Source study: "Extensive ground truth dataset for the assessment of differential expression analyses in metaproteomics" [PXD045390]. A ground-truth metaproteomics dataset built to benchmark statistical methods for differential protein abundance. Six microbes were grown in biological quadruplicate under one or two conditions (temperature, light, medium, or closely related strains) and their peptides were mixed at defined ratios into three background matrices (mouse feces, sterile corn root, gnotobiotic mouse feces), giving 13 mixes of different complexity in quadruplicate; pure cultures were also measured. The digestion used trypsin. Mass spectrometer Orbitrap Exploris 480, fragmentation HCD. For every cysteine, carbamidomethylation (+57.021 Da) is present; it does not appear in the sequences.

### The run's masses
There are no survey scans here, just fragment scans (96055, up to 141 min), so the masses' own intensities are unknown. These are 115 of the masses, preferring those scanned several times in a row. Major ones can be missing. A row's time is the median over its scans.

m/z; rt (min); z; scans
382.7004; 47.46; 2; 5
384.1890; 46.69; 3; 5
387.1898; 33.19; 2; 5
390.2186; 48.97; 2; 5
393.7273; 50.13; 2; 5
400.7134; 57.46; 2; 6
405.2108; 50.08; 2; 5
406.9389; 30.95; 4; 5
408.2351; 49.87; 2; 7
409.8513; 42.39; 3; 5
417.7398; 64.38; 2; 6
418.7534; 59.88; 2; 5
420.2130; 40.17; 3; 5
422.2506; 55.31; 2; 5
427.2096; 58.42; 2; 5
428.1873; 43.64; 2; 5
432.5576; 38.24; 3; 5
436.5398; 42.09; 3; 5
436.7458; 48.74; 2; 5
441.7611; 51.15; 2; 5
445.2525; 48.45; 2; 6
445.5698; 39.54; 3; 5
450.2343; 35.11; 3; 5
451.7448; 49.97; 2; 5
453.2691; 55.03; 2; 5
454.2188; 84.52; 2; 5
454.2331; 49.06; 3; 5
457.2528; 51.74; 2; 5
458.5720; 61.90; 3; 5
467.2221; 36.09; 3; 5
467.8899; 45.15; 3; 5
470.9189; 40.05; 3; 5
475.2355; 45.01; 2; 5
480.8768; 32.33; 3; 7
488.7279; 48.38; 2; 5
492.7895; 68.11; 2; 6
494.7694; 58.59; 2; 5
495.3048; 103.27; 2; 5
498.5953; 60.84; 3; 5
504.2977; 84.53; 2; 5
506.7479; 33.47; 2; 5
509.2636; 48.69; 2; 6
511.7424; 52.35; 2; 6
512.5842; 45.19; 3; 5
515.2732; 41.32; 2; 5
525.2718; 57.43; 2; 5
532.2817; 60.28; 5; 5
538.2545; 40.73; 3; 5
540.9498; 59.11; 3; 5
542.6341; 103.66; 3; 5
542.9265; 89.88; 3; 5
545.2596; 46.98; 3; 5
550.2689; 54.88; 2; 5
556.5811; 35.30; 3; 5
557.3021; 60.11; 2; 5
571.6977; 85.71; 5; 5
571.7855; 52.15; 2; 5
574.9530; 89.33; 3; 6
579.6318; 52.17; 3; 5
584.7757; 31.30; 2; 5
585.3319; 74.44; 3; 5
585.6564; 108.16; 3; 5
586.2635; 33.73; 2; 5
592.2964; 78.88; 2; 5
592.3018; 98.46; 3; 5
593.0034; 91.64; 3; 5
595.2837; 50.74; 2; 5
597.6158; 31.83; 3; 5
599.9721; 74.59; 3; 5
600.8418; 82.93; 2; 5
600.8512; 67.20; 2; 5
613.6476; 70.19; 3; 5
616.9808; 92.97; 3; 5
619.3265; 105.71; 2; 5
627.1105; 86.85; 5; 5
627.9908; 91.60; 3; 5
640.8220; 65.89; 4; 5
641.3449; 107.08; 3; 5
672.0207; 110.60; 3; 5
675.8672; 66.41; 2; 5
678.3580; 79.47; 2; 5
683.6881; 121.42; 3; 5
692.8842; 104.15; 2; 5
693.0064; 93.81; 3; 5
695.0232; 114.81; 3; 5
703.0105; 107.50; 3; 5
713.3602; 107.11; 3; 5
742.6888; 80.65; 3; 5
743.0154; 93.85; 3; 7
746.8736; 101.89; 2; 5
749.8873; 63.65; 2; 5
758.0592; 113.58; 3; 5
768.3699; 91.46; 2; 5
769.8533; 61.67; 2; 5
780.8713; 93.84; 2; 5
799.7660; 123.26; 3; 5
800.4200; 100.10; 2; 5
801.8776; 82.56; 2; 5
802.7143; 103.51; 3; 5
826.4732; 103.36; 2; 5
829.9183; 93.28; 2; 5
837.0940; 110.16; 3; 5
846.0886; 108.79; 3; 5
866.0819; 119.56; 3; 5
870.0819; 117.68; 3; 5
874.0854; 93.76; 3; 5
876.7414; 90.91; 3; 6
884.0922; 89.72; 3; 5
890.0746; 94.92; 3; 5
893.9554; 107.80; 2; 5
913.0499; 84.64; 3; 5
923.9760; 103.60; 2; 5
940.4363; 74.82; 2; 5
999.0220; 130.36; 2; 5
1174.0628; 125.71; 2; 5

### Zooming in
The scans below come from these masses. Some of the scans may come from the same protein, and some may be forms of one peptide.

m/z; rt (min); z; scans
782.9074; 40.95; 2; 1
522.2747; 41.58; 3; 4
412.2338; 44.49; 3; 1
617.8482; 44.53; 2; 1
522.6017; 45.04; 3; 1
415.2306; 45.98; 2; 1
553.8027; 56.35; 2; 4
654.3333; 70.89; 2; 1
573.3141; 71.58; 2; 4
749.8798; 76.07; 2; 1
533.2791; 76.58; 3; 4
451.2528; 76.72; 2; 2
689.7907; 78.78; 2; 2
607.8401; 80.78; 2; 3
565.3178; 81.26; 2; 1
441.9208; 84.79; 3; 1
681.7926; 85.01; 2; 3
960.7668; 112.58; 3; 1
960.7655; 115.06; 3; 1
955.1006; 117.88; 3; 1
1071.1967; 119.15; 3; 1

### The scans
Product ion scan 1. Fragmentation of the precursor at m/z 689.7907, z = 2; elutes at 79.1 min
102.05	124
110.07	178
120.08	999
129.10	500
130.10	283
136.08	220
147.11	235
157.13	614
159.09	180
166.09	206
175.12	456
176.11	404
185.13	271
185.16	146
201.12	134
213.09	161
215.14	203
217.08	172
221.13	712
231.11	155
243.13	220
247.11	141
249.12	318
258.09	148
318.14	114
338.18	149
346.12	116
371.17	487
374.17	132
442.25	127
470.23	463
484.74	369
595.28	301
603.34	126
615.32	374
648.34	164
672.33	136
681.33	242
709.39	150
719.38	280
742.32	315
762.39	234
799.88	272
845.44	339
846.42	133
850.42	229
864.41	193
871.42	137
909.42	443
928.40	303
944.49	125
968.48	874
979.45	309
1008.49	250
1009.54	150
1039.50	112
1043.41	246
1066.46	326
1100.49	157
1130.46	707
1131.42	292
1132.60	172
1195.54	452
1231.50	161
Possible peptides:
#1 FTSDWM[Oxidation]QEYR (0.99)
From: Ketol-acid reductoisomerase (NADP(+)) (ilvC, Q1MED4, Rhizobium johnstonii)
Peak assignments: 120.08: imm(F); 221.13: a2; 1130.46: y8; 175.12: y1; 1066.46: y8-CH4SO; 249.12: b2; 742.32: y5; 928.40: y6; 595.28: y4; 136.08: imm(Y); 159.09: imm(W); 1231.50: y9; 231.11: b2-H2O; 338.18: y2; 102.05: imm(E); 318.14: b3-H2O
Probably mixed in: AISEEMAAEMVAK, 2+, precursor 690.33. Ions: 147.11: y1; 185.13: b2; 648.34: y6; 850.42: y8; 979.45: y9; 1195.54: y11

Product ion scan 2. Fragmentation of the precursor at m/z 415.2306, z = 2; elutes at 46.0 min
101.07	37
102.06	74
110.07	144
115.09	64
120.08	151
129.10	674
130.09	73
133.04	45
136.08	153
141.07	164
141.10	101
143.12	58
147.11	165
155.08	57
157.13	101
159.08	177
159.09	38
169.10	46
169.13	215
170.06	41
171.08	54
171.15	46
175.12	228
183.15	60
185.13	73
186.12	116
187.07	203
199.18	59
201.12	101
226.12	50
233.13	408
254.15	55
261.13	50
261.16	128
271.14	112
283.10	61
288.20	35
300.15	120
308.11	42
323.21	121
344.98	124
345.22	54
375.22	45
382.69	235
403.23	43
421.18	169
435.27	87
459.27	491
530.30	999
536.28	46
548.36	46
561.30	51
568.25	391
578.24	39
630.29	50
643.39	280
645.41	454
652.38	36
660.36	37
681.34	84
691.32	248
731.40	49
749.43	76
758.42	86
Possible peptides:
#1 ADIAGNIR (0.98)
From: Ketol-acid reductoisomerase (NADP(+)) (ilvC, Q1MED4, Rhizobium johnstonii)
Peak assignments: 530.30: y5; 459.27: y4; 643.39: y6; 175.12: y1; 187.07: b2; 159.08: a2; 300.15: b3; 758.42: y7; 288.20: y2

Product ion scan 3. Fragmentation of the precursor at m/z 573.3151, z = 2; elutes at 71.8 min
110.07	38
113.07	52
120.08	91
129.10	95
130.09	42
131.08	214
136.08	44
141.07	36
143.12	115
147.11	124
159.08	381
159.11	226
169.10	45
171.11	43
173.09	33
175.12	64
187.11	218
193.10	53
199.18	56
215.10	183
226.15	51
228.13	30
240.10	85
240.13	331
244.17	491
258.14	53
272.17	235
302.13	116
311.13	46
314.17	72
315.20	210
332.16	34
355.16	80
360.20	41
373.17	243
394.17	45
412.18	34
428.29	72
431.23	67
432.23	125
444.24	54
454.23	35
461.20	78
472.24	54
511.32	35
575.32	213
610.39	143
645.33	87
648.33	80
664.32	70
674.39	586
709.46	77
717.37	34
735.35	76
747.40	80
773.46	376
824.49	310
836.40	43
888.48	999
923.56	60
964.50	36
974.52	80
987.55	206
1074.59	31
Possible peptides:
#1 ASVDVVM[Oxidation]IAPK (0.99)
From: Ketol-acid reductoisomerase (NADP(+)) (ilvC, Q1MED4, Rhizobium johnstonii)
Peak assignments: 888.48: y8; 674.39: y6; 244.17: y2; 159.08: b2; 773.46: y7; 240.13: b3-H2O; 824.49: y8-CH4SO; 373.17: b4; 159.11: internal-SV-CO; 187.11: internal-SV; 131.08: a2; 575.32: y5; 315.20: y3; 987.55: y9; 215.10: internal-VD; 610.39: y6-CH4SO; 147.11: y1; 302.13: internal-SVD; 129.10: y1-H2O; 355.16: b4-H2O; 461.20: internal-DVVM[Oxidation]; 709.46: y7-CH4SO; 428.29: y4; 314.17: internal-VDV; 431.23: internal-VM[Oxidation]IA; 472.24: b5; 444.24: a5; 258.14: b3; 226.15: y2-H2O; 169.10: internal-AP; 130.09: y1-NH3; 360.20: internal-VM[Oxidation]I; 141.07: b2-H2O; 454.23: b5-H2O; 511.32: y5-CH4SO; 332.16: internal-M[Oxidation]IA; 1074.59: y10

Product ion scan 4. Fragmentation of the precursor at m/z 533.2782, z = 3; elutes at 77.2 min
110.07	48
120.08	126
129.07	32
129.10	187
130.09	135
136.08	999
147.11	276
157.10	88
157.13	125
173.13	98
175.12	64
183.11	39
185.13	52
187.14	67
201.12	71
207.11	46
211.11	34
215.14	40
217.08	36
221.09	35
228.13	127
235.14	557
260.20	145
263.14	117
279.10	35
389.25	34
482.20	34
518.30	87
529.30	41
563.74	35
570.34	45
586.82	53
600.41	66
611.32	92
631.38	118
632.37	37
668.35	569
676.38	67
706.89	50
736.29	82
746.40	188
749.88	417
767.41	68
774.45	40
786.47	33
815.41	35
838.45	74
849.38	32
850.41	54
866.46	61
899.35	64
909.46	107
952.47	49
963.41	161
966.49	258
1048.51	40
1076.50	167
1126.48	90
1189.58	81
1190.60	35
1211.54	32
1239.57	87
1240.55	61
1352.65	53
Possible peptides:
#1 VYYDRDADLNLIK (0.99)
From: Ketol-acid reductoisomerase (NADP(+)) (ilvC, Q1MED4, Rhizobium johnstonii)
Peak assignments: 136.08: imm(Y); 668.35: y11²⁺; 235.14: a2; 749.88: y12²⁺; 147.11: y1; 129.10: y1-H2O; 260.20: y2; 130.09: y1-NH3; 228.13: internal-LN; 263.14: b2; 187.14: y3²⁺; 600.41: y5; 586.82: y10²⁺; 279.10: internal-YD; 786.47: y7

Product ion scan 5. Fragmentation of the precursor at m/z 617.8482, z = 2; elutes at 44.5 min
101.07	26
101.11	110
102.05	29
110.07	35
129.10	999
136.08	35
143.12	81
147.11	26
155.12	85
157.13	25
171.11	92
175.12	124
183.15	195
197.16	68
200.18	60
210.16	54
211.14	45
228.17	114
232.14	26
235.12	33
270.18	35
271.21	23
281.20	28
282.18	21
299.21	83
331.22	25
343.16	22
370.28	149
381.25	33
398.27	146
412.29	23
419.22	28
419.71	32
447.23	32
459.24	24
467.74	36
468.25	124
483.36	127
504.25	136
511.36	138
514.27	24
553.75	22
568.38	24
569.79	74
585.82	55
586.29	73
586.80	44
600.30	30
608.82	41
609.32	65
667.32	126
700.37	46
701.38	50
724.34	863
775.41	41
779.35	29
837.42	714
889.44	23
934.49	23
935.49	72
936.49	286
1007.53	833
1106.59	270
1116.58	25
Possible peptides:
#1 KVAVIGYGSQGR (0.99)
From: Ketol-acid reductoisomerase (NADP(+)) (ilvC, Q1MED4, Rhizobium johnstonii)
Peak assignments: 724.34: y7; 1007.53: y10; 837.42: y8; 936.49: y9; 1106.59: y11; 370.28: a4; 398.27: b4; 511.36: b5; 504.25: y5; 483.36: a5; 667.32: y6; 175.12: y1; 228.17: b2; 101.11: a1; 171.11: internal-VA; 299.21: b3; 143.12: internal-VA-CO; 200.18: a2; 210.16: b2-H2O; 211.14: b2-NH3; 136.08: imm(Y); 270.18: internal-VAV; 381.25: b4-NH3; 447.23: y4; 281.20: b3-H2O; 232.14: y2; 101.07: imm(Q); 568.38: b6; 271.21: a3; 282.18: b3-NH3

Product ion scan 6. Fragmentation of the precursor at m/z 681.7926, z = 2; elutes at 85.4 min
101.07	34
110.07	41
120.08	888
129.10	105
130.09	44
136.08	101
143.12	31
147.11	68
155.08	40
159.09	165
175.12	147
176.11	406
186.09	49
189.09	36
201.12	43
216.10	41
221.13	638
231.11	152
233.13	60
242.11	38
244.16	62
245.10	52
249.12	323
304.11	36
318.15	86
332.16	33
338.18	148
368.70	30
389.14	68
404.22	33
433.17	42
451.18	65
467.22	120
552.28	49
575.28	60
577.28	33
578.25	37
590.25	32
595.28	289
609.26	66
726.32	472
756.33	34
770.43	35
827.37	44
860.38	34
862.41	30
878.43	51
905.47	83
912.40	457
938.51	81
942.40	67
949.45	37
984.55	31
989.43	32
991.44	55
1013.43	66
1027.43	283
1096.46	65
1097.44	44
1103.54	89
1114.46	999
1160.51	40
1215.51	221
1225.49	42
Against scan 1, the neutral mass is about 16.00 Da lighter. Recurring here: scan 1's b2, y1, y2 and y4. Shifted by that mass: that scan's y5 to 726.32, y6 to 912.40, y8 to 1114.46, y9 to 1215.51.
Possible peptides:
#1 FTSDWMQEYR (0.99)
From: Ketol-acid reductoisomerase (NADP(+)) (ilvC, Q1MED4, Rhizobium johnstonii)
Peak assignments: 1114.46: y8; 120.08: imm(F); 221.13: a2; 726.32: y5; 912.40: y6; 249.12: b2; 595.28: y4; 1027.43: y7; 1215.51: y9; 159.09: imm(W); 231.11: b2-H2O; 338.18: y2; 175.12: y1; 467.22: y3; 136.08: imm(Y); 318.15: b3-H2O; 389.14: internal-SDW; 1096.46: y8-H2O; 451.18: b4; 1097.44: y8-NH3; 433.17: b4-H2O; 578.25: y4-NH3; 304.11: internal-TSD; 189.09: internal-TS; 101.07: imm(Q)

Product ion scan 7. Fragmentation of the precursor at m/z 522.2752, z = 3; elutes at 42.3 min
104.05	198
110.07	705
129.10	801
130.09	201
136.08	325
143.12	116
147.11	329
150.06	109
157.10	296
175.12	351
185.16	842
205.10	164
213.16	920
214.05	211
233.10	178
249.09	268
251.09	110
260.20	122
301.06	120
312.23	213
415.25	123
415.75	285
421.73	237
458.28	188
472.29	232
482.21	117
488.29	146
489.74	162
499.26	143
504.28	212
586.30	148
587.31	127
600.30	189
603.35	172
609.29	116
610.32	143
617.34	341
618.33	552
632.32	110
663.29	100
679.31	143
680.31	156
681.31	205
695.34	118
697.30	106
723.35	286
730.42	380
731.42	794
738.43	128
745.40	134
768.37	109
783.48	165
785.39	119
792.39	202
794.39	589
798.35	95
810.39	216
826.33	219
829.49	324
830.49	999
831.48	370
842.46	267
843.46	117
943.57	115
Possible peptides:
#1 RLNDSHPIEEVGAK (0.90)
From: Ketol-acid reductoisomerase (NADP(+)) (ilvC, Q1MED4, Rhizobium johnstonii)
Peak assignments: 129.10: y1-H2O; 110.07: imm(H); 147.11: y1; 723.35: b6; 842.46: y8; 421.73: y8²⁺; 130.09: y1-NH3; 586.30: b5; 499.26: b4; 745.40: y7; 632.32: y6
Probably mixed in: VLVIEQGKR, 2+, precursor 521.32. Ions: 175.12: y1; 213.16: b2; 312.23: b3; 488.29: y4; 617.34: y5; 730.42: y6; 829.49: y7

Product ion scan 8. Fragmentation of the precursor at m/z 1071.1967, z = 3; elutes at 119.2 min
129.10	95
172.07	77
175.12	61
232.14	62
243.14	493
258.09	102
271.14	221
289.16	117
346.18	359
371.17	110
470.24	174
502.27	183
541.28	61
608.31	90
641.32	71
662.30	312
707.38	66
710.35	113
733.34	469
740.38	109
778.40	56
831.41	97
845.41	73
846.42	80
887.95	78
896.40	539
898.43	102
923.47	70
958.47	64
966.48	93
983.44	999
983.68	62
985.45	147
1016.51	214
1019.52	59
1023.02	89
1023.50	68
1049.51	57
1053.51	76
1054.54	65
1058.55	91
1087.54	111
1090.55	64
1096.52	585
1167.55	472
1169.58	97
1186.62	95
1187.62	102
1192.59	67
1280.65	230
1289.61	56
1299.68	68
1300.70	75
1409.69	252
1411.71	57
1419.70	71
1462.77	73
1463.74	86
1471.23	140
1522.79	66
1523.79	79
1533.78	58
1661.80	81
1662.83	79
Possible peptides:
#1 GGGVPCLVAVHQNASGNALELALSYACGVGGGR (0.99)
From: Ketol-acid reductoisomerase (NADP(+)) (ilvC, Q1MED4, Rhizobium johnstonii)
Peak assignments: 983.44: y10; 1096.52: y11; 896.40: y9; 243.14: a4; 1167.55: y12; 733.34: y8; 346.18: y4; 662.30: y7; 1409.69: y14; 1280.65: y13; 271.14: b4; 502.27: y6; 470.24: internal-VPCL; 1471.23: y29²⁺; 289.16: y3; 371.17: internal-PCL; 740.38: b8; 258.09: internal-PC; 966.48: b20²⁺; 1058.55: b22²⁺; 1023.02: b21²⁺; 1523.79: y15 M+1; 172.07: b3; 845.41: b18²⁺; 1192.59: y24-NH3²⁺; 1522.79: y15; 232.14: y2; 541.28: internal-PCLVA; 175.12: y1; 1049.51: b22-H2O²⁺

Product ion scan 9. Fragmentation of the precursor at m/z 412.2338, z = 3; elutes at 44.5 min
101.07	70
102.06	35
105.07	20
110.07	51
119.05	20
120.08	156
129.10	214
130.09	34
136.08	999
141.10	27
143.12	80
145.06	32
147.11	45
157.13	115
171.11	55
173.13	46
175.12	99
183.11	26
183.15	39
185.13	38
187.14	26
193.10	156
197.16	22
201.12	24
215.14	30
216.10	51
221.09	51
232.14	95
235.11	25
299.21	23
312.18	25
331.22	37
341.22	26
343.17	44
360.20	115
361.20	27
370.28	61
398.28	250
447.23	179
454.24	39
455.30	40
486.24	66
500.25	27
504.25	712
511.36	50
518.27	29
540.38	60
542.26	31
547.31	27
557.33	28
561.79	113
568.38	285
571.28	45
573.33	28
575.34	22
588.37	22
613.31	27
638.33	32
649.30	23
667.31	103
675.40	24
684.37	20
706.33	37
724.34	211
The same neutral mass as scan 5, at another charge and at about the same time. Recurring here: that scan's b5, b6, y1, y2, y4, y5, y6 and y7.
Possible peptides:
#1 KVAVIGYGSQGR (0.99)
From: Ketol-acid reductoisomerase (NADP(+)) (ilvC, Q1MED4, Rhizobium johnstonii)
Peak assignments: 136.08: imm(Y); 504.25: y5; 568.38: b6; 398.28: b4; 724.34: y7; 447.23: y4; 193.10: internal-GY-CO; 360.20: y3; 667.31: y6; 175.12: y1; 232.14: y2; 143.12: internal-VA-CO; 101.07: imm(Q); 486.24: y5-H2O; 370.28: a4; 540.38: a6; 171.11: internal-VA; 221.09: internal-GY; 216.10: internal-SQ; 511.36: b5; 343.17: y3-NH3; 706.33: y7-H2O; 145.06: internal-GS; 141.10: b3-H2O²⁺; 341.22: internal-AVIG; 649.30: y6-H2O; 299.21: b3

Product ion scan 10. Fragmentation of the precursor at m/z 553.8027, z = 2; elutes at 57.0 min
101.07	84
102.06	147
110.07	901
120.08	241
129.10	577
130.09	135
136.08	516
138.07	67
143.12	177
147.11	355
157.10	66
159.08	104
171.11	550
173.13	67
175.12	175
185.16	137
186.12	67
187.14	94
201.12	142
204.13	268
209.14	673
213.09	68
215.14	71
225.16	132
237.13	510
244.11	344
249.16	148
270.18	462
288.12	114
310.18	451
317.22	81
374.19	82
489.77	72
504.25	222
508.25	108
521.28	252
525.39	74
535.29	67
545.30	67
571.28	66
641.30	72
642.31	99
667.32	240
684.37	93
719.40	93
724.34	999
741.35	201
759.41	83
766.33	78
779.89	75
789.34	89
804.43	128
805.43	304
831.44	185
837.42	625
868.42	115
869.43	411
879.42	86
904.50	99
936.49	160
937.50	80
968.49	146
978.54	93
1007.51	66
Relative to scan 9, the neutral mass is about 128.09 Da lighter. The peaks in common include that scan's y1, y5, y6 and y7. Shifted by that mass: that scan's b4 to 270.18 (b3 here).
Possible peptides:
#1 VAVIGYGSQGR (0.99)
From: Ketol-acid reductoisomerase (NADP(+)) (ilvC, Q1MED4, Rhizobium johnstonii)
Peak assignments: 724.34: y7; 837.42: y8; 171.11: b2; 136.08: imm(Y); 270.18: b3; 667.32: y6; 504.25: y5; 143.12: a2; 175.12: y1; 936.49: y9; 101.07: imm(Q)

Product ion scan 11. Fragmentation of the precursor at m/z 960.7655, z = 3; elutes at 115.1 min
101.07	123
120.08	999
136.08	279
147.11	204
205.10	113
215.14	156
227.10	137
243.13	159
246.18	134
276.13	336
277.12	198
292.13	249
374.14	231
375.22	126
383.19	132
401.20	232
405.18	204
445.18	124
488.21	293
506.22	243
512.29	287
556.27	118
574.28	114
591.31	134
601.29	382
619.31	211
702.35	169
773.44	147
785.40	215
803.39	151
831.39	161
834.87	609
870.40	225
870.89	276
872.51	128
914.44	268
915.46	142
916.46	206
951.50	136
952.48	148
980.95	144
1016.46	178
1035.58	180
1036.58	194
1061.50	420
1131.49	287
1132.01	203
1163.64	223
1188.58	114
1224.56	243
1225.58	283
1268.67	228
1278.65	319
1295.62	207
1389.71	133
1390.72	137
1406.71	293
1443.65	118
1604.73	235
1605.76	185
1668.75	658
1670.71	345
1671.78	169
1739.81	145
Possible peptides:
#1 AGFETLTEAGYAPEM[Oxidation]AYFECLHEVK at M+1 (0.99)
From: Ketol-acid reductoisomerase (NADP(+)) (ilvC, Q1MED4, Rhizobium johnstonii)
Peak assignments: 120.08: imm(F); 1668.75: y13; 834.87: y13²⁺; 1061.50: y8; 601.29: b6-H2O; 276.13: b3; 488.21: b5-H2O; 512.29: y4; 136.08: imm(Y); 914.44: y7; 292.13: internal-AGY; 1224.56: y9; 506.22: b5; 374.14: internal-PEM[Oxidation]; 870.40: y14²⁺; 785.40: y6; 619.31: b6; 1295.62: y10; 147.11: y1; 405.18: b4; 277.12: internal-FE; 702.35: b7-H2O; 831.39: b8-H2O; 215.14: internal-TL; 1739.81: y14; 227.10: internal-PE; 246.18: y2; 591.31: a6; 375.22: y3; 445.18: internal-APEM[Oxidation]; 101.07: a2; 205.10: internal-GF

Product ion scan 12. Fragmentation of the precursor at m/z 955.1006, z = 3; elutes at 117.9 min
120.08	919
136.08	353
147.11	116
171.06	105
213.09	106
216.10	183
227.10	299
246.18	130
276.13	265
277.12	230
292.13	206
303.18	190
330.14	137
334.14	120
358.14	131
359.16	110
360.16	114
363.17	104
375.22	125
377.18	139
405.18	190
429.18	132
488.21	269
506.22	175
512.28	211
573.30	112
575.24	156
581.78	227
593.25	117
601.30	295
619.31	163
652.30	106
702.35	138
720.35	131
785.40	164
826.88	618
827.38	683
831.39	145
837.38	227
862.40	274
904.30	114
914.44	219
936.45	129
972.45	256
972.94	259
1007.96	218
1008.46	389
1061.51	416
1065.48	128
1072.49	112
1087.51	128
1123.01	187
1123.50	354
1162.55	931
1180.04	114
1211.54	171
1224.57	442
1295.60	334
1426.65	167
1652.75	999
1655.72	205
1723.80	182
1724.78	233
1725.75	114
Possible peptides:
#1 AGFETLTEAGYAPEMAYFECLHEVK (0.99)
From: Ketol-acid reductoisomerase (NADP(+)) (ilvC, Q1MED4, Rhizobium johnstonii)
Peak assignments: 1652.75: y13; 120.08: imm(F); 827.38: y13²⁺ M+1; 826.88: y13²⁺; 1224.57: y9; 1061.51: y8; 1008.46: y17²⁺ M+1; 1123.50: y19²⁺ M+1; 136.08: imm(Y); 1295.60: y10; 227.10: internal-PE; 601.30: b6-H2O; 862.40: y14²⁺; 488.21: b5-H2O; 276.13: b3; 972.45: y16²⁺; 277.12: internal-FE; 914.44: y7; 1007.96: y17²⁺; 512.28: y4; 292.13: internal-AGY; 405.18: b4; 1123.01: y19²⁺; 1723.80: y14; 506.22: b5; 1426.65: y11; 785.40: y6; 619.31: b6; 831.39: b8-H2O; 377.18: a4; 702.35: b7-H2O; 429.18: internal-APEM; 720.35: b7; 358.14: internal-PEM; 246.18: y2; 375.22: y3; 334.14: internal-GFE; 147.11: y1; 1072.49: y18²⁺; 359.16: internal-TEAG; 363.17: internal-AGYA

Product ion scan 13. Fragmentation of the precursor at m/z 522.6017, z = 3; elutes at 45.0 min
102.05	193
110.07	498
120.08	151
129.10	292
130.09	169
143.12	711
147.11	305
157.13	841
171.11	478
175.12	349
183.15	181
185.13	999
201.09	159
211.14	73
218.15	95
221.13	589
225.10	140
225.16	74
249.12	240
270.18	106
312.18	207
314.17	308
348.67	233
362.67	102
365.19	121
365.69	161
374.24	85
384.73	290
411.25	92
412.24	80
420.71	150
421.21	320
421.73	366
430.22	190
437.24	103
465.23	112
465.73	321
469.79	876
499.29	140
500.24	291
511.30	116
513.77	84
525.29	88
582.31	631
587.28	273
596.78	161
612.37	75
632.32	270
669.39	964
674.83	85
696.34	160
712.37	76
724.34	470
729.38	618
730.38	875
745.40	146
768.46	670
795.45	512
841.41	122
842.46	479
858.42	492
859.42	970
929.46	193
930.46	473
Against scan 7, this peptide measures about 0.98 Da heavier. The peaks in common include scan 7's y1, y6, y7, y8 and y8²⁺. Moved by the same mass: scan 7's b4 to 500.24, b5 to 587.28, b6 to 724.34.
Possible peptides:
#1 RLN[Deamidated]DSHPIEEVGAK (0.95)
From: Ketol-acid reductoisomerase (NADP(+)) (ilvC, Q1MED4, Rhizobium johnstonii)
Peak assignments: 110.07: imm(H); 842.46: y8; 724.34: b6; 421.73: y8²⁺; 147.11: y1; 129.10: y1-H2O; 500.24: b4; 587.28: b5; 632.32: y6; 102.05: imm(E); 130.09: y1-NH3; 596.78: b10²⁺; 696.34: y13-H2O²⁺; 745.40: y7; 362.67: b6²⁺; 218.15: y2; 374.24: y4; 674.83: b12²⁺

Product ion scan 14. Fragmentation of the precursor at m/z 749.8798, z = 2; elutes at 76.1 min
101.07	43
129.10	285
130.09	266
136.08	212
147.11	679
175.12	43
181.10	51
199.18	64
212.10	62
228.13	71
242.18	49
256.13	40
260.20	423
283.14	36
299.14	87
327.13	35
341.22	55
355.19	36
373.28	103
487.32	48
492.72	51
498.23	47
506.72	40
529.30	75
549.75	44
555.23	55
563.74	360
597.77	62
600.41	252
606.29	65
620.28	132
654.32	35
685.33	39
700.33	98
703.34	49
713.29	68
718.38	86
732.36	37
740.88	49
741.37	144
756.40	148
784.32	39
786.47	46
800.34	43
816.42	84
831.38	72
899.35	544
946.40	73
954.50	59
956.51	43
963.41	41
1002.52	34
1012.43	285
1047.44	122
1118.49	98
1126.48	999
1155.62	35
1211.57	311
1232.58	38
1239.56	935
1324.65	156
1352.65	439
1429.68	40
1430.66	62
Compared with scan 4, the neutral mass is about 99.07 Da lighter. The peaks in common include that scan's y1, y2, y5 and y7.
Possible peptides:
#1 YYDRDADLNLIK (0.99)
From: Ketol-acid reductoisomerase (NADP(+)) (ilvC, Q1MED4, Rhizobium johnstonii)
Peak assignments: 1126.48: b9; 1239.56: b10; 147.11: y1; 899.35: b7; 1352.65: b11; 260.20: y2; 563.74: b9²⁺; 1211.57: a10; 1012.43: b8; 129.10: y1-H2O; 130.09: y1-NH3; 600.41: y5; 136.08: imm(Y); 1324.65: a11; 741.37: prec-NH3²⁺; 620.28: b10²⁺; 373.28: y3; 299.14: a2; 529.30: y9²⁺; 228.13: internal-LN; 713.29: b5; 341.22: internal-LNL; 555.23: b9-NH3²⁺; 740.88: prec-H2O²⁺; 242.18: y2-H2O; 487.32: y4; 786.47: y7; 506.72: b8²⁺; 784.32: b6; 327.13: b2

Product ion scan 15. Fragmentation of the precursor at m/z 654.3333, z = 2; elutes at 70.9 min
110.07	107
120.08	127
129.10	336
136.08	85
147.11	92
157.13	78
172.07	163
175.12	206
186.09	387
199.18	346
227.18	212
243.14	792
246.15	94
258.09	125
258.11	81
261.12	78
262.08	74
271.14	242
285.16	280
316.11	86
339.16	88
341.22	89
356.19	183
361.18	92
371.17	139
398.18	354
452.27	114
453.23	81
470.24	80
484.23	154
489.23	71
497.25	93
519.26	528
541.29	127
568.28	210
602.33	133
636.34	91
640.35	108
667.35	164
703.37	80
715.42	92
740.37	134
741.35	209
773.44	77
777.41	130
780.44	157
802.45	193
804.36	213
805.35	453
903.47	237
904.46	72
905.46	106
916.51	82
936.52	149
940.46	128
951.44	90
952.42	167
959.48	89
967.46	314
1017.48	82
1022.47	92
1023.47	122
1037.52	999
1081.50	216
Compared with scan 8, the neutral mass is about 1903.92 Da lighter. Recurring here: that scan's b3, b4 and b8. Moved by the same mass, divided by the ion's charge: that scan's y29²⁺ to 519.26 (y9²⁺ here).
Possible peptides:
#1 GGGVPCLVAVHQN (0.99)
From: Ketol-acid reductoisomerase (NADP(+)) (ilvC, Q1MED4, Rhizobium johnstonii)
Peak assignments: 1037.52: y9; 243.14: a4; 519.26: y9²⁺; 398.18: y3; 271.14: b4; 568.28: y5; 667.35: y6; 172.07: b3; 780.44: y7; 371.17: internal-PCL; 740.37: b8; 940.46: y8; 640.35: internal-PCLVAV; 110.07: imm(H); 497.25: y4; 261.12: y2

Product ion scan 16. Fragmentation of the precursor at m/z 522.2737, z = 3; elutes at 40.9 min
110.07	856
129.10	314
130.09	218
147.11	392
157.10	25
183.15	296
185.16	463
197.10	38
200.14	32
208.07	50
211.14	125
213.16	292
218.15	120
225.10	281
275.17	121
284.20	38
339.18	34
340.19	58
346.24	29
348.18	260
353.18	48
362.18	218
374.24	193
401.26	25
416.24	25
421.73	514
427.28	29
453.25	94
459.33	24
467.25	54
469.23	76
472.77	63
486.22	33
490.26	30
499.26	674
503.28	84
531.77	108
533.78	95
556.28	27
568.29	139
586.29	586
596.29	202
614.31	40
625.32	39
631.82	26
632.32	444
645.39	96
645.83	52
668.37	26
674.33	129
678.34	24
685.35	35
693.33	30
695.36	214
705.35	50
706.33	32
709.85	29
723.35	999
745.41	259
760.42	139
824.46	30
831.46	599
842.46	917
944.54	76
The same precursor as scan 7. Recurring here: scan 7's b4, b5, b6, y1, y6, y7, y8 and y8²⁺.
Possible peptides:
#1 RLNDSHPIEEVGAK (0.99)
From: Ketol-acid reductoisomerase (NADP(+)) (ilvC, Q1MED4, Rhizobium johnstonii)
Peak assignments: 723.35: b6; 842.46: y8; 110.07: imm(H); 499.26: b4; 586.29: b5; 421.73: y8²⁺; 632.32: y6; 147.11: y1; 129.10: y1-H2O; 183.15: internal-PI-CO; 225.10: internal-SH; 745.41: y7; 362.18: b6²⁺; 130.09: y1-NH3; 695.36: a6; 596.29: b10²⁺; 374.24: y4; 674.33: b12²⁺; 211.14: internal-PI; 275.17: y3; 218.15: y2; 531.77: b9²⁺; 533.78: y10²⁺; 503.28: y5; 469.23: internal-PIEE; 340.19: internal-PIE; 467.25: b8²⁺; 645.83: b11²⁺; 705.35: b6-H2O; 353.18: b6-H2O²⁺; 614.31: y6-H2O; 625.32: internal-PIEEVG; 197.10: internal-SH-CO; 200.14: y2-H2O; 706.33: b6-NH3; 824.46: y8-H2O; 490.26: y9²⁺; 709.85: b13²⁺; 157.10: internal-VG
Probably mixed in: VLADGEIKAK, 2+, precursor 522.31. Ions: 213.16: b2; 284.20: b3; 346.24: y3; 459.33: y4; 645.39: y6; 760.42: y7; 831.46: y8; 944.54: y9

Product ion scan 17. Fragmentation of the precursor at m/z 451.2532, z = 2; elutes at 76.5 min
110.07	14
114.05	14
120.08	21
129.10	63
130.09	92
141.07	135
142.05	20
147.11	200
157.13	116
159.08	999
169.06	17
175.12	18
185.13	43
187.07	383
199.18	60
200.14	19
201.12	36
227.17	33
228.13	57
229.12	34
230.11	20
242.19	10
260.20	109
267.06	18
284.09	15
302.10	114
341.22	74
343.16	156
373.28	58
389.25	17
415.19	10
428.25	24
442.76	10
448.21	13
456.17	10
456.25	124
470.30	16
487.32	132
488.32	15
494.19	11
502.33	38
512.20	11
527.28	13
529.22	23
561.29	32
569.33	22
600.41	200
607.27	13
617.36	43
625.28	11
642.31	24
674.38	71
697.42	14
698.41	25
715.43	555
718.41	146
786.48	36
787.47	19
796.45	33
Against scan 14, this peptide measures about 597.25 Da lighter. Recurring here: that scan's y1, y2, y3, y4, y5 and y7. Shifted by that mass: scan 14's b6 to 187.07 (b2 here), b7 to 302.10 (b3 here), b8 to 415.19 (b4 here), b9 to 529.22 (b5 here), b10 to 642.31 (b6 here).
Possible peptides:
#1 DADLNLIK (0.99)
From: Ketol-acid reductoisomerase (NADP(+)) (ilvC, Q1MED4, Rhizobium johnstonii)
Peak assignments: 159.08: a2; 715.43: y6; 187.07: b2; 600.41: y5; 147.11: y1; 343.16: internal-DLN; 487.32: y4; 456.25: internal-DLNL; 302.10: b3; 260.20: y2; 130.09: y1-NH3; 341.22: internal-LNL; 129.10: y1-H2O; 199.18: internal-LI-CO; 373.28: y3; 228.13: internal-LN; 786.48: y7; 201.12: internal-DL-CO; 229.12: internal-DL; 227.17: internal-LI; 698.41: y6-NH3; 642.31: b6; 529.22: b5; 200.14: internal-LN-CO; 169.06: b2-H2O; 470.30: y4-NH3; 284.09: b3-H2O; 697.42: y6-H2O; 625.28: b6-NH3; 512.20: b5-NH3; 242.19: y2-H2O; 415.19: b4

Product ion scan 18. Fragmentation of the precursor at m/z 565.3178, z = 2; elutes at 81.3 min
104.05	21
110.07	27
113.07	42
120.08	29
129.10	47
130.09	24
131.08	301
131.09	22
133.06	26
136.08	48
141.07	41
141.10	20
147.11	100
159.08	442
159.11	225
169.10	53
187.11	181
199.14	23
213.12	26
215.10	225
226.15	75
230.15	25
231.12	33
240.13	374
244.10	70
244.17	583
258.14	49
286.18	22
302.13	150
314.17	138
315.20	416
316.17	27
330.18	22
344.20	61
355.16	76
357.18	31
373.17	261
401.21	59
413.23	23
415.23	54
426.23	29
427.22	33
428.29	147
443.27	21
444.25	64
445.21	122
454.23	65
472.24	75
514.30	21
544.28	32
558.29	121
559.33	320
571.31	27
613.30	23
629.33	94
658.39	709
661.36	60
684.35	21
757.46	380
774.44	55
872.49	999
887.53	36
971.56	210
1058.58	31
Relative to scan 3, the neutral mass is about 15.99 Da lighter. Shared peaks include that scan's b2, b3, b4, b5, y1, y2, y3 and y4. Shifted by that mass: that scan's y5 to 559.33, y6 to 658.39, y7 to 757.46, y8 to 872.49, y9 to 971.56.
Possible peptides:
#1 ASVDVVMIAPK (0.99)
From: Ketol-acid reductoisomerase (NADP(+)) (ilvC, Q1MED4, Rhizobium johnstonii)
Peak assignments: 872.49: y8; 658.39: y6; 244.17: y2; 159.08: b2; 315.20: y3; 757.46: y7; 240.13: b3-H2O; 559.33: y5; 131.08: a2; 373.17: b4; 215.10: internal-VD; 159.11: internal-SV-CO; 971.56: y9; 187.11: internal-SV; 302.13: internal-SVD; 428.29: y4; 314.17: internal-VDV; 445.21: internal-DVVM; 147.11: y1; 355.16: b4-H2O; 472.24: b5; 226.15: y2-H2O; 454.23: b5-H2O; 444.25: a5; 344.20: internal-VMI; 415.23: internal-VMIA; 169.10: internal-AP; 258.14: b3; 129.10: y1-H2O; 141.07: b2-H2O; 231.12: internal-VM; 316.17: internal-MIA; 571.31: b6; 230.15: a3; 130.09: y1-NH3; 199.14: internal-VV; 330.18: internal-VVM; 443.27: internal-VVMI; 104.05: imm(M); 141.10: internal-AP-CO

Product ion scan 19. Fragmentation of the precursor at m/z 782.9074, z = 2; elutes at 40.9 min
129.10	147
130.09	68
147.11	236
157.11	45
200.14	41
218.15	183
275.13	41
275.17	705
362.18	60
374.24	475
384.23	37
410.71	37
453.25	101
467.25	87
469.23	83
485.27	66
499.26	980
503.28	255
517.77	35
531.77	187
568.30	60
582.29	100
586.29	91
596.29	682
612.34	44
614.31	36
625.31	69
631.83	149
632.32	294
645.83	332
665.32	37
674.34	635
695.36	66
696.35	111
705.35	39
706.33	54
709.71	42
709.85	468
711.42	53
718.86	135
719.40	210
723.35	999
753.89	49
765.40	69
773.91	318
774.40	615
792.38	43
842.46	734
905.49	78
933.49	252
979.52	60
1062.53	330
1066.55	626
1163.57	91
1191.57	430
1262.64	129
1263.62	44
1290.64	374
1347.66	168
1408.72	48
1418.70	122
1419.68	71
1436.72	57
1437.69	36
Same neutral mass as scan 16, in a different charge state and at about the same time. The peaks in common include that scan's b13²⁺, y1, y2, y3, y4, y5, y6 and y8.
Possible peptides:
#1 RLNDSHPIEEVGAK (0.99)
From: Ketol-acid reductoisomerase (NADP(+)) (ilvC, Q1MED4, Rhizobium johnstonii)
Peak assignments: 723.35: b6; 499.26: b4; 842.46: y8; 275.17: y3; 596.29: b10²⁺; 674.34: b12²⁺; 1066.55: y10; 774.40: prec-NH3²⁺; 374.24: y4; 709.85: b13²⁺; 1191.57: b10; 1290.64: b11; 645.83: b11²⁺; 1062.53: b9; 773.91: prec-H2O²⁺; 632.32: y6; 503.28: y5; 933.49: b8; 147.11: y1; 531.77: b9²⁺; 218.15: y2; 1347.66: b12; 129.10: y1-H2O; 1262.64: a11; 1418.70: b13; 582.29: y11-H2O²⁺; 1163.57: y11-H2O; 586.29: b5; 467.25: b8²⁺; 469.23: internal-PIEE; 905.49: a8; 130.09: y1-NH3; 695.36: a6; 485.27: y5-H2O; 979.52: y9; 568.30: internal-PIEEV; 706.33: b6-NH3; 200.14: y2-H2O; 410.71: b7²⁺; 384.23: b3; 614.31: y6-H2O

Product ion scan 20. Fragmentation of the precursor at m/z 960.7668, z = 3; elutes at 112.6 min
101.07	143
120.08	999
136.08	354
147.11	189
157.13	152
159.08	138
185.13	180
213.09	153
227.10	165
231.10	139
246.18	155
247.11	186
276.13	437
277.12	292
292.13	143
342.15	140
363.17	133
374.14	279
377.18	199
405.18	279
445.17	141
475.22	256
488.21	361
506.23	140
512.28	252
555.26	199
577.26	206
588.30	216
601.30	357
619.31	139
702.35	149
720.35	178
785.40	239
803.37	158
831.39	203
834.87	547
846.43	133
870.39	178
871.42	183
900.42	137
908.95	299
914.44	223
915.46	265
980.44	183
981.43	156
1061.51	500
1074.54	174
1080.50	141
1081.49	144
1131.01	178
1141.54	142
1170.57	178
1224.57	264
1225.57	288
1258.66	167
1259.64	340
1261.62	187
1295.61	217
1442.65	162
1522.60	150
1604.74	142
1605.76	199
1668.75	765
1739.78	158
Possible peptides:
#1 AGFETLTEAGYAPEM[Oxidation]AYFECLHEVK at M+1 (0.99)
From: Ketol-acid reductoisomerase (NADP(+)) (ilvC, Q1MED4, Rhizobium johnstonii)
Peak assignments: 120.08: imm(F); 1668.75: y13; 834.87: y13²⁺; 1061.51: y8; 276.13: b3; 488.21: b5-H2O; 601.30: b6-H2O; 136.08: imm(Y); 277.12: internal-FE; 1225.57: y9 M+1; 405.18: b4; 374.14: internal-PEM[Oxidation]; 1224.57: y9; 512.28: y4; 785.40: y6; 914.44: y7; 1295.61: y10; 831.39: b8-H2O; 377.18: a4; 147.11: y1; 980.44: y16²⁺; 870.39: y14²⁺; 720.35: b7; 1131.01: y19²⁺; 227.10: internal-PE; 1442.65: y11; 1739.78: y14; 246.18: y2; 213.09: internal-ET-H2O; 702.35: b7-H2O; 292.13: internal-AGY; 101.07: a2; 1604.74: y13-CH4SO; 1080.50: y18²⁺; 445.17: internal-APEM[Oxidation]; 506.23: b5; 619.31: b6; 231.10: internal-ET; 363.17: internal-AGYA

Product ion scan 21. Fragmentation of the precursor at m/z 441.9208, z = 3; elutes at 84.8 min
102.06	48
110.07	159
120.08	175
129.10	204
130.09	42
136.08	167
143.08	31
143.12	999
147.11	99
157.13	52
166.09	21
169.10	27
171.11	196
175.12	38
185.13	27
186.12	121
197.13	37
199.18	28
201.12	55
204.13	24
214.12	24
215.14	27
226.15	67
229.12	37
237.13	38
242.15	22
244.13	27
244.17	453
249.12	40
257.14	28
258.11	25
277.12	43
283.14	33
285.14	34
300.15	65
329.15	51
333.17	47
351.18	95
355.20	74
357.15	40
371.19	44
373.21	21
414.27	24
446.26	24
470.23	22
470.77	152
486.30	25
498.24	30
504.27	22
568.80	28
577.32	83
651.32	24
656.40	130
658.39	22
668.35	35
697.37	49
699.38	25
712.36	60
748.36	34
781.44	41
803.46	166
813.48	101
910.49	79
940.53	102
Possible peptides:
#1 GLNVHFGLIEPK (0.99)
From: Ketol-acid reductoisomerase (NADP(+)) (ilvC, Q1MED4, Rhizobium johnstonii)
Peak assignments: 143.12: a2; 244.17: y2; 129.10: y1-H2O; 171.11: b2; 120.08: imm(F); 803.46: y7; 110.07: imm(H); 470.77: y8²⁺; 656.40: y6; 186.12: internal-NV-CO; 940.53: y8; 147.11: y1; 351.18: internal-NVH; 577.32: y10²⁺; 355.20: y3-H2O; 226.15: y2-H2O; 102.06: imm(E); 130.09: y1-NH3; 237.13: internal-VH; 668.35: b6; 285.14: internal-HF; 498.24: internal-NVHF; 257.14: internal-HF-CO; 486.30: y4; 214.12: internal-NV; 651.32: b6-NH3; 373.21: y3

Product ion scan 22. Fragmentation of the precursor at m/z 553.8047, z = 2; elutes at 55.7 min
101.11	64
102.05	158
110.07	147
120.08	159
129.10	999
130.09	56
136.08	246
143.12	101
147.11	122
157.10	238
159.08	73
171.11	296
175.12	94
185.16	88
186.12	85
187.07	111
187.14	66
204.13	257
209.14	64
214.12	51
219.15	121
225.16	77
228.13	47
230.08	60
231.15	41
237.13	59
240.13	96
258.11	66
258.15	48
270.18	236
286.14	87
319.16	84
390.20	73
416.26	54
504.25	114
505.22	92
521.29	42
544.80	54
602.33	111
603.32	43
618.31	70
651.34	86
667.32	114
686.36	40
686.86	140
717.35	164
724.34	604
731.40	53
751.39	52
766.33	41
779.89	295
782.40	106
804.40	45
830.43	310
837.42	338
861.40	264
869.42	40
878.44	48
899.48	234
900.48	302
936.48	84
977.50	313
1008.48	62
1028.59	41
The same precursor as scan 10. The peaks in common include that scan's b2, b3, y1, y5, y6, y7, y8 and y9.
Possible peptides:
#1 VAVIGYGSQGR (0.90)
From: Ketol-acid reductoisomerase (NADP(+)) (ilvC, Q1MED4, Rhizobium johnstonii)
Peak assignments: 724.34: y7; 837.42: y8; 171.11: b2; 136.08: imm(Y); 270.18: b3; 504.25: y5; 667.32: y6; 143.12: a2; 175.12: y1; 936.48: y9; 544.80: prec-H2O²⁺
Probably mixed in: VGEAGSEKPALLDADGK, 3+, precursor 552.95. Ions: 147.11: y1; 157.10: b2; 204.13: y2; 286.14: b3; 319.16: y3; 390.20: y4; 505.22: y5; 618.31: y6; 899.48: y9

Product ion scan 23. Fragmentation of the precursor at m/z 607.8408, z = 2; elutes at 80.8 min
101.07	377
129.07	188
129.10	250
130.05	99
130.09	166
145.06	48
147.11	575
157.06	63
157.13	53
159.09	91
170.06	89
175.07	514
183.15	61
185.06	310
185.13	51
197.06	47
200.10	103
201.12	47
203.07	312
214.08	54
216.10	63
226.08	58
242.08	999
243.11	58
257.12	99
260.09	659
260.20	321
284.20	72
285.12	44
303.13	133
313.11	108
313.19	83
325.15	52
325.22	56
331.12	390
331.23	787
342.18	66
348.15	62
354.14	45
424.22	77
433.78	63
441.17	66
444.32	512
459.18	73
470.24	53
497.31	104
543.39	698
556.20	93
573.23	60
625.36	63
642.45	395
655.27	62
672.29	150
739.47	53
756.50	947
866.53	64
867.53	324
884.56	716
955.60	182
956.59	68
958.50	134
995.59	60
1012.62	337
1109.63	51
Possible peptides:
#1 DSGAQNVVIALK (0.99)
From: Ketol-acid reductoisomerase (NADP(+)) (ilvC, Q1MED4, Rhizobium johnstonii)
Peak assignments: 242.08: b3-H2O; 756.50: y7; 331.23: y3; 884.56: y8; 543.39: y5; 260.09: b3; 147.11: y1; 175.07: a2; 444.32: y4; 642.45: y6; 331.12: b4; 101.07: imm(Q); 1012.62: y10; 867.53: y8-NH3; 260.20: y2; 203.07: b2; 185.06: b2-H2O; 129.10: y1-H2O; 129.07: internal-GA; 130.09: y1-NH3; 672.29: b7; 303.13: a4; 313.11: b4-H2O; 200.10: internal-AQ; 257.12: internal-GAQ; 556.20: b6-NH3; 313.19: internal-NVV; 459.18: b5; 284.20: internal-VIA; 342.18: internal-QNV; 441.17: b5-H2O; 216.10: internal-SGA; 655.27: b7-NH3; 995.59: y10-NH3; 573.23: b6; 243.11: internal-QN; 157.13: internal-IA-CO; 739.47: y7-NH3; 185.13: internal-IA; 145.06: internal-SG

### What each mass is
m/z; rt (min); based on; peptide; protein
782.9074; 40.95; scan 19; RLNDSHPIEEVGAK; ilvC
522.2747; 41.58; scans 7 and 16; RLNDSHPIEEVGAK; ilvC
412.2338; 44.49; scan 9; KVAVIGYGSQGR; ilvC
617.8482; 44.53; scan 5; KVAVIGYGSQGR; ilvC
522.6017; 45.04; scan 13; RLN[Deamidated]DSHPIEEVGAK; ilvC
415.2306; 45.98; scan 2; ADIAGNIR; ilvC
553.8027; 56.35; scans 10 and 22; VAVIGYGSQGR; ilvC
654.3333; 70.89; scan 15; GGGVPCLVAVHQN; ilvC
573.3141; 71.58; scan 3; ASVDVVM[Oxidation]IAPK; ilvC
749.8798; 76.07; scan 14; YYDRDADLNLIK; ilvC
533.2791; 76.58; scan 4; VYYDRDADLNLIK; ilvC
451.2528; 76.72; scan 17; DADLNLIK; ilvC
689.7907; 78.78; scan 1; FTSDWM[Oxidation]QEYR; ilvC
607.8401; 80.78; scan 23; DSGAQNVVIALK; ilvC
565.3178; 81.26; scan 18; ASVDVVMIAPK; ilvC
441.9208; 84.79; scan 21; GLNVHFGLIEPK; ilvC
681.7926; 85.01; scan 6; FTSDWMQEYR; ilvC
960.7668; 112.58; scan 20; AGFETLTEAGYAPEM[Oxidation]AYFECLHEVK at M+1; ilvC
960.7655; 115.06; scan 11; AGFETLTEAGYAPEM[Oxidation]AYFECLHEVK at M+1; ilvC
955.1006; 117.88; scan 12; AGFETLTEAGYAPEMAYFECLHEVK; ilvC
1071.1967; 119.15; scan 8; GGGVPCLVAVHQNASGNALELALSYACGVGGGR; ilvC

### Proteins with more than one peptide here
- Scans 1, 2, 3, 4, 5, 6, 7, 8, 9, 10, 11, 12, 13, 14, 15, 16, 17, 18, 19, 20, 21, 22 and 23: 14 peptides of Ketol-acid reductoisomerase (NADP(+)) (ilvC, Q1MED4, Rhizobium johnstonii). These scans cover residues 3-15, 18-29, 37-48, 92-99, 109-131, 144-176, 209-233, 287-296 and 307-320 of its 339 residues.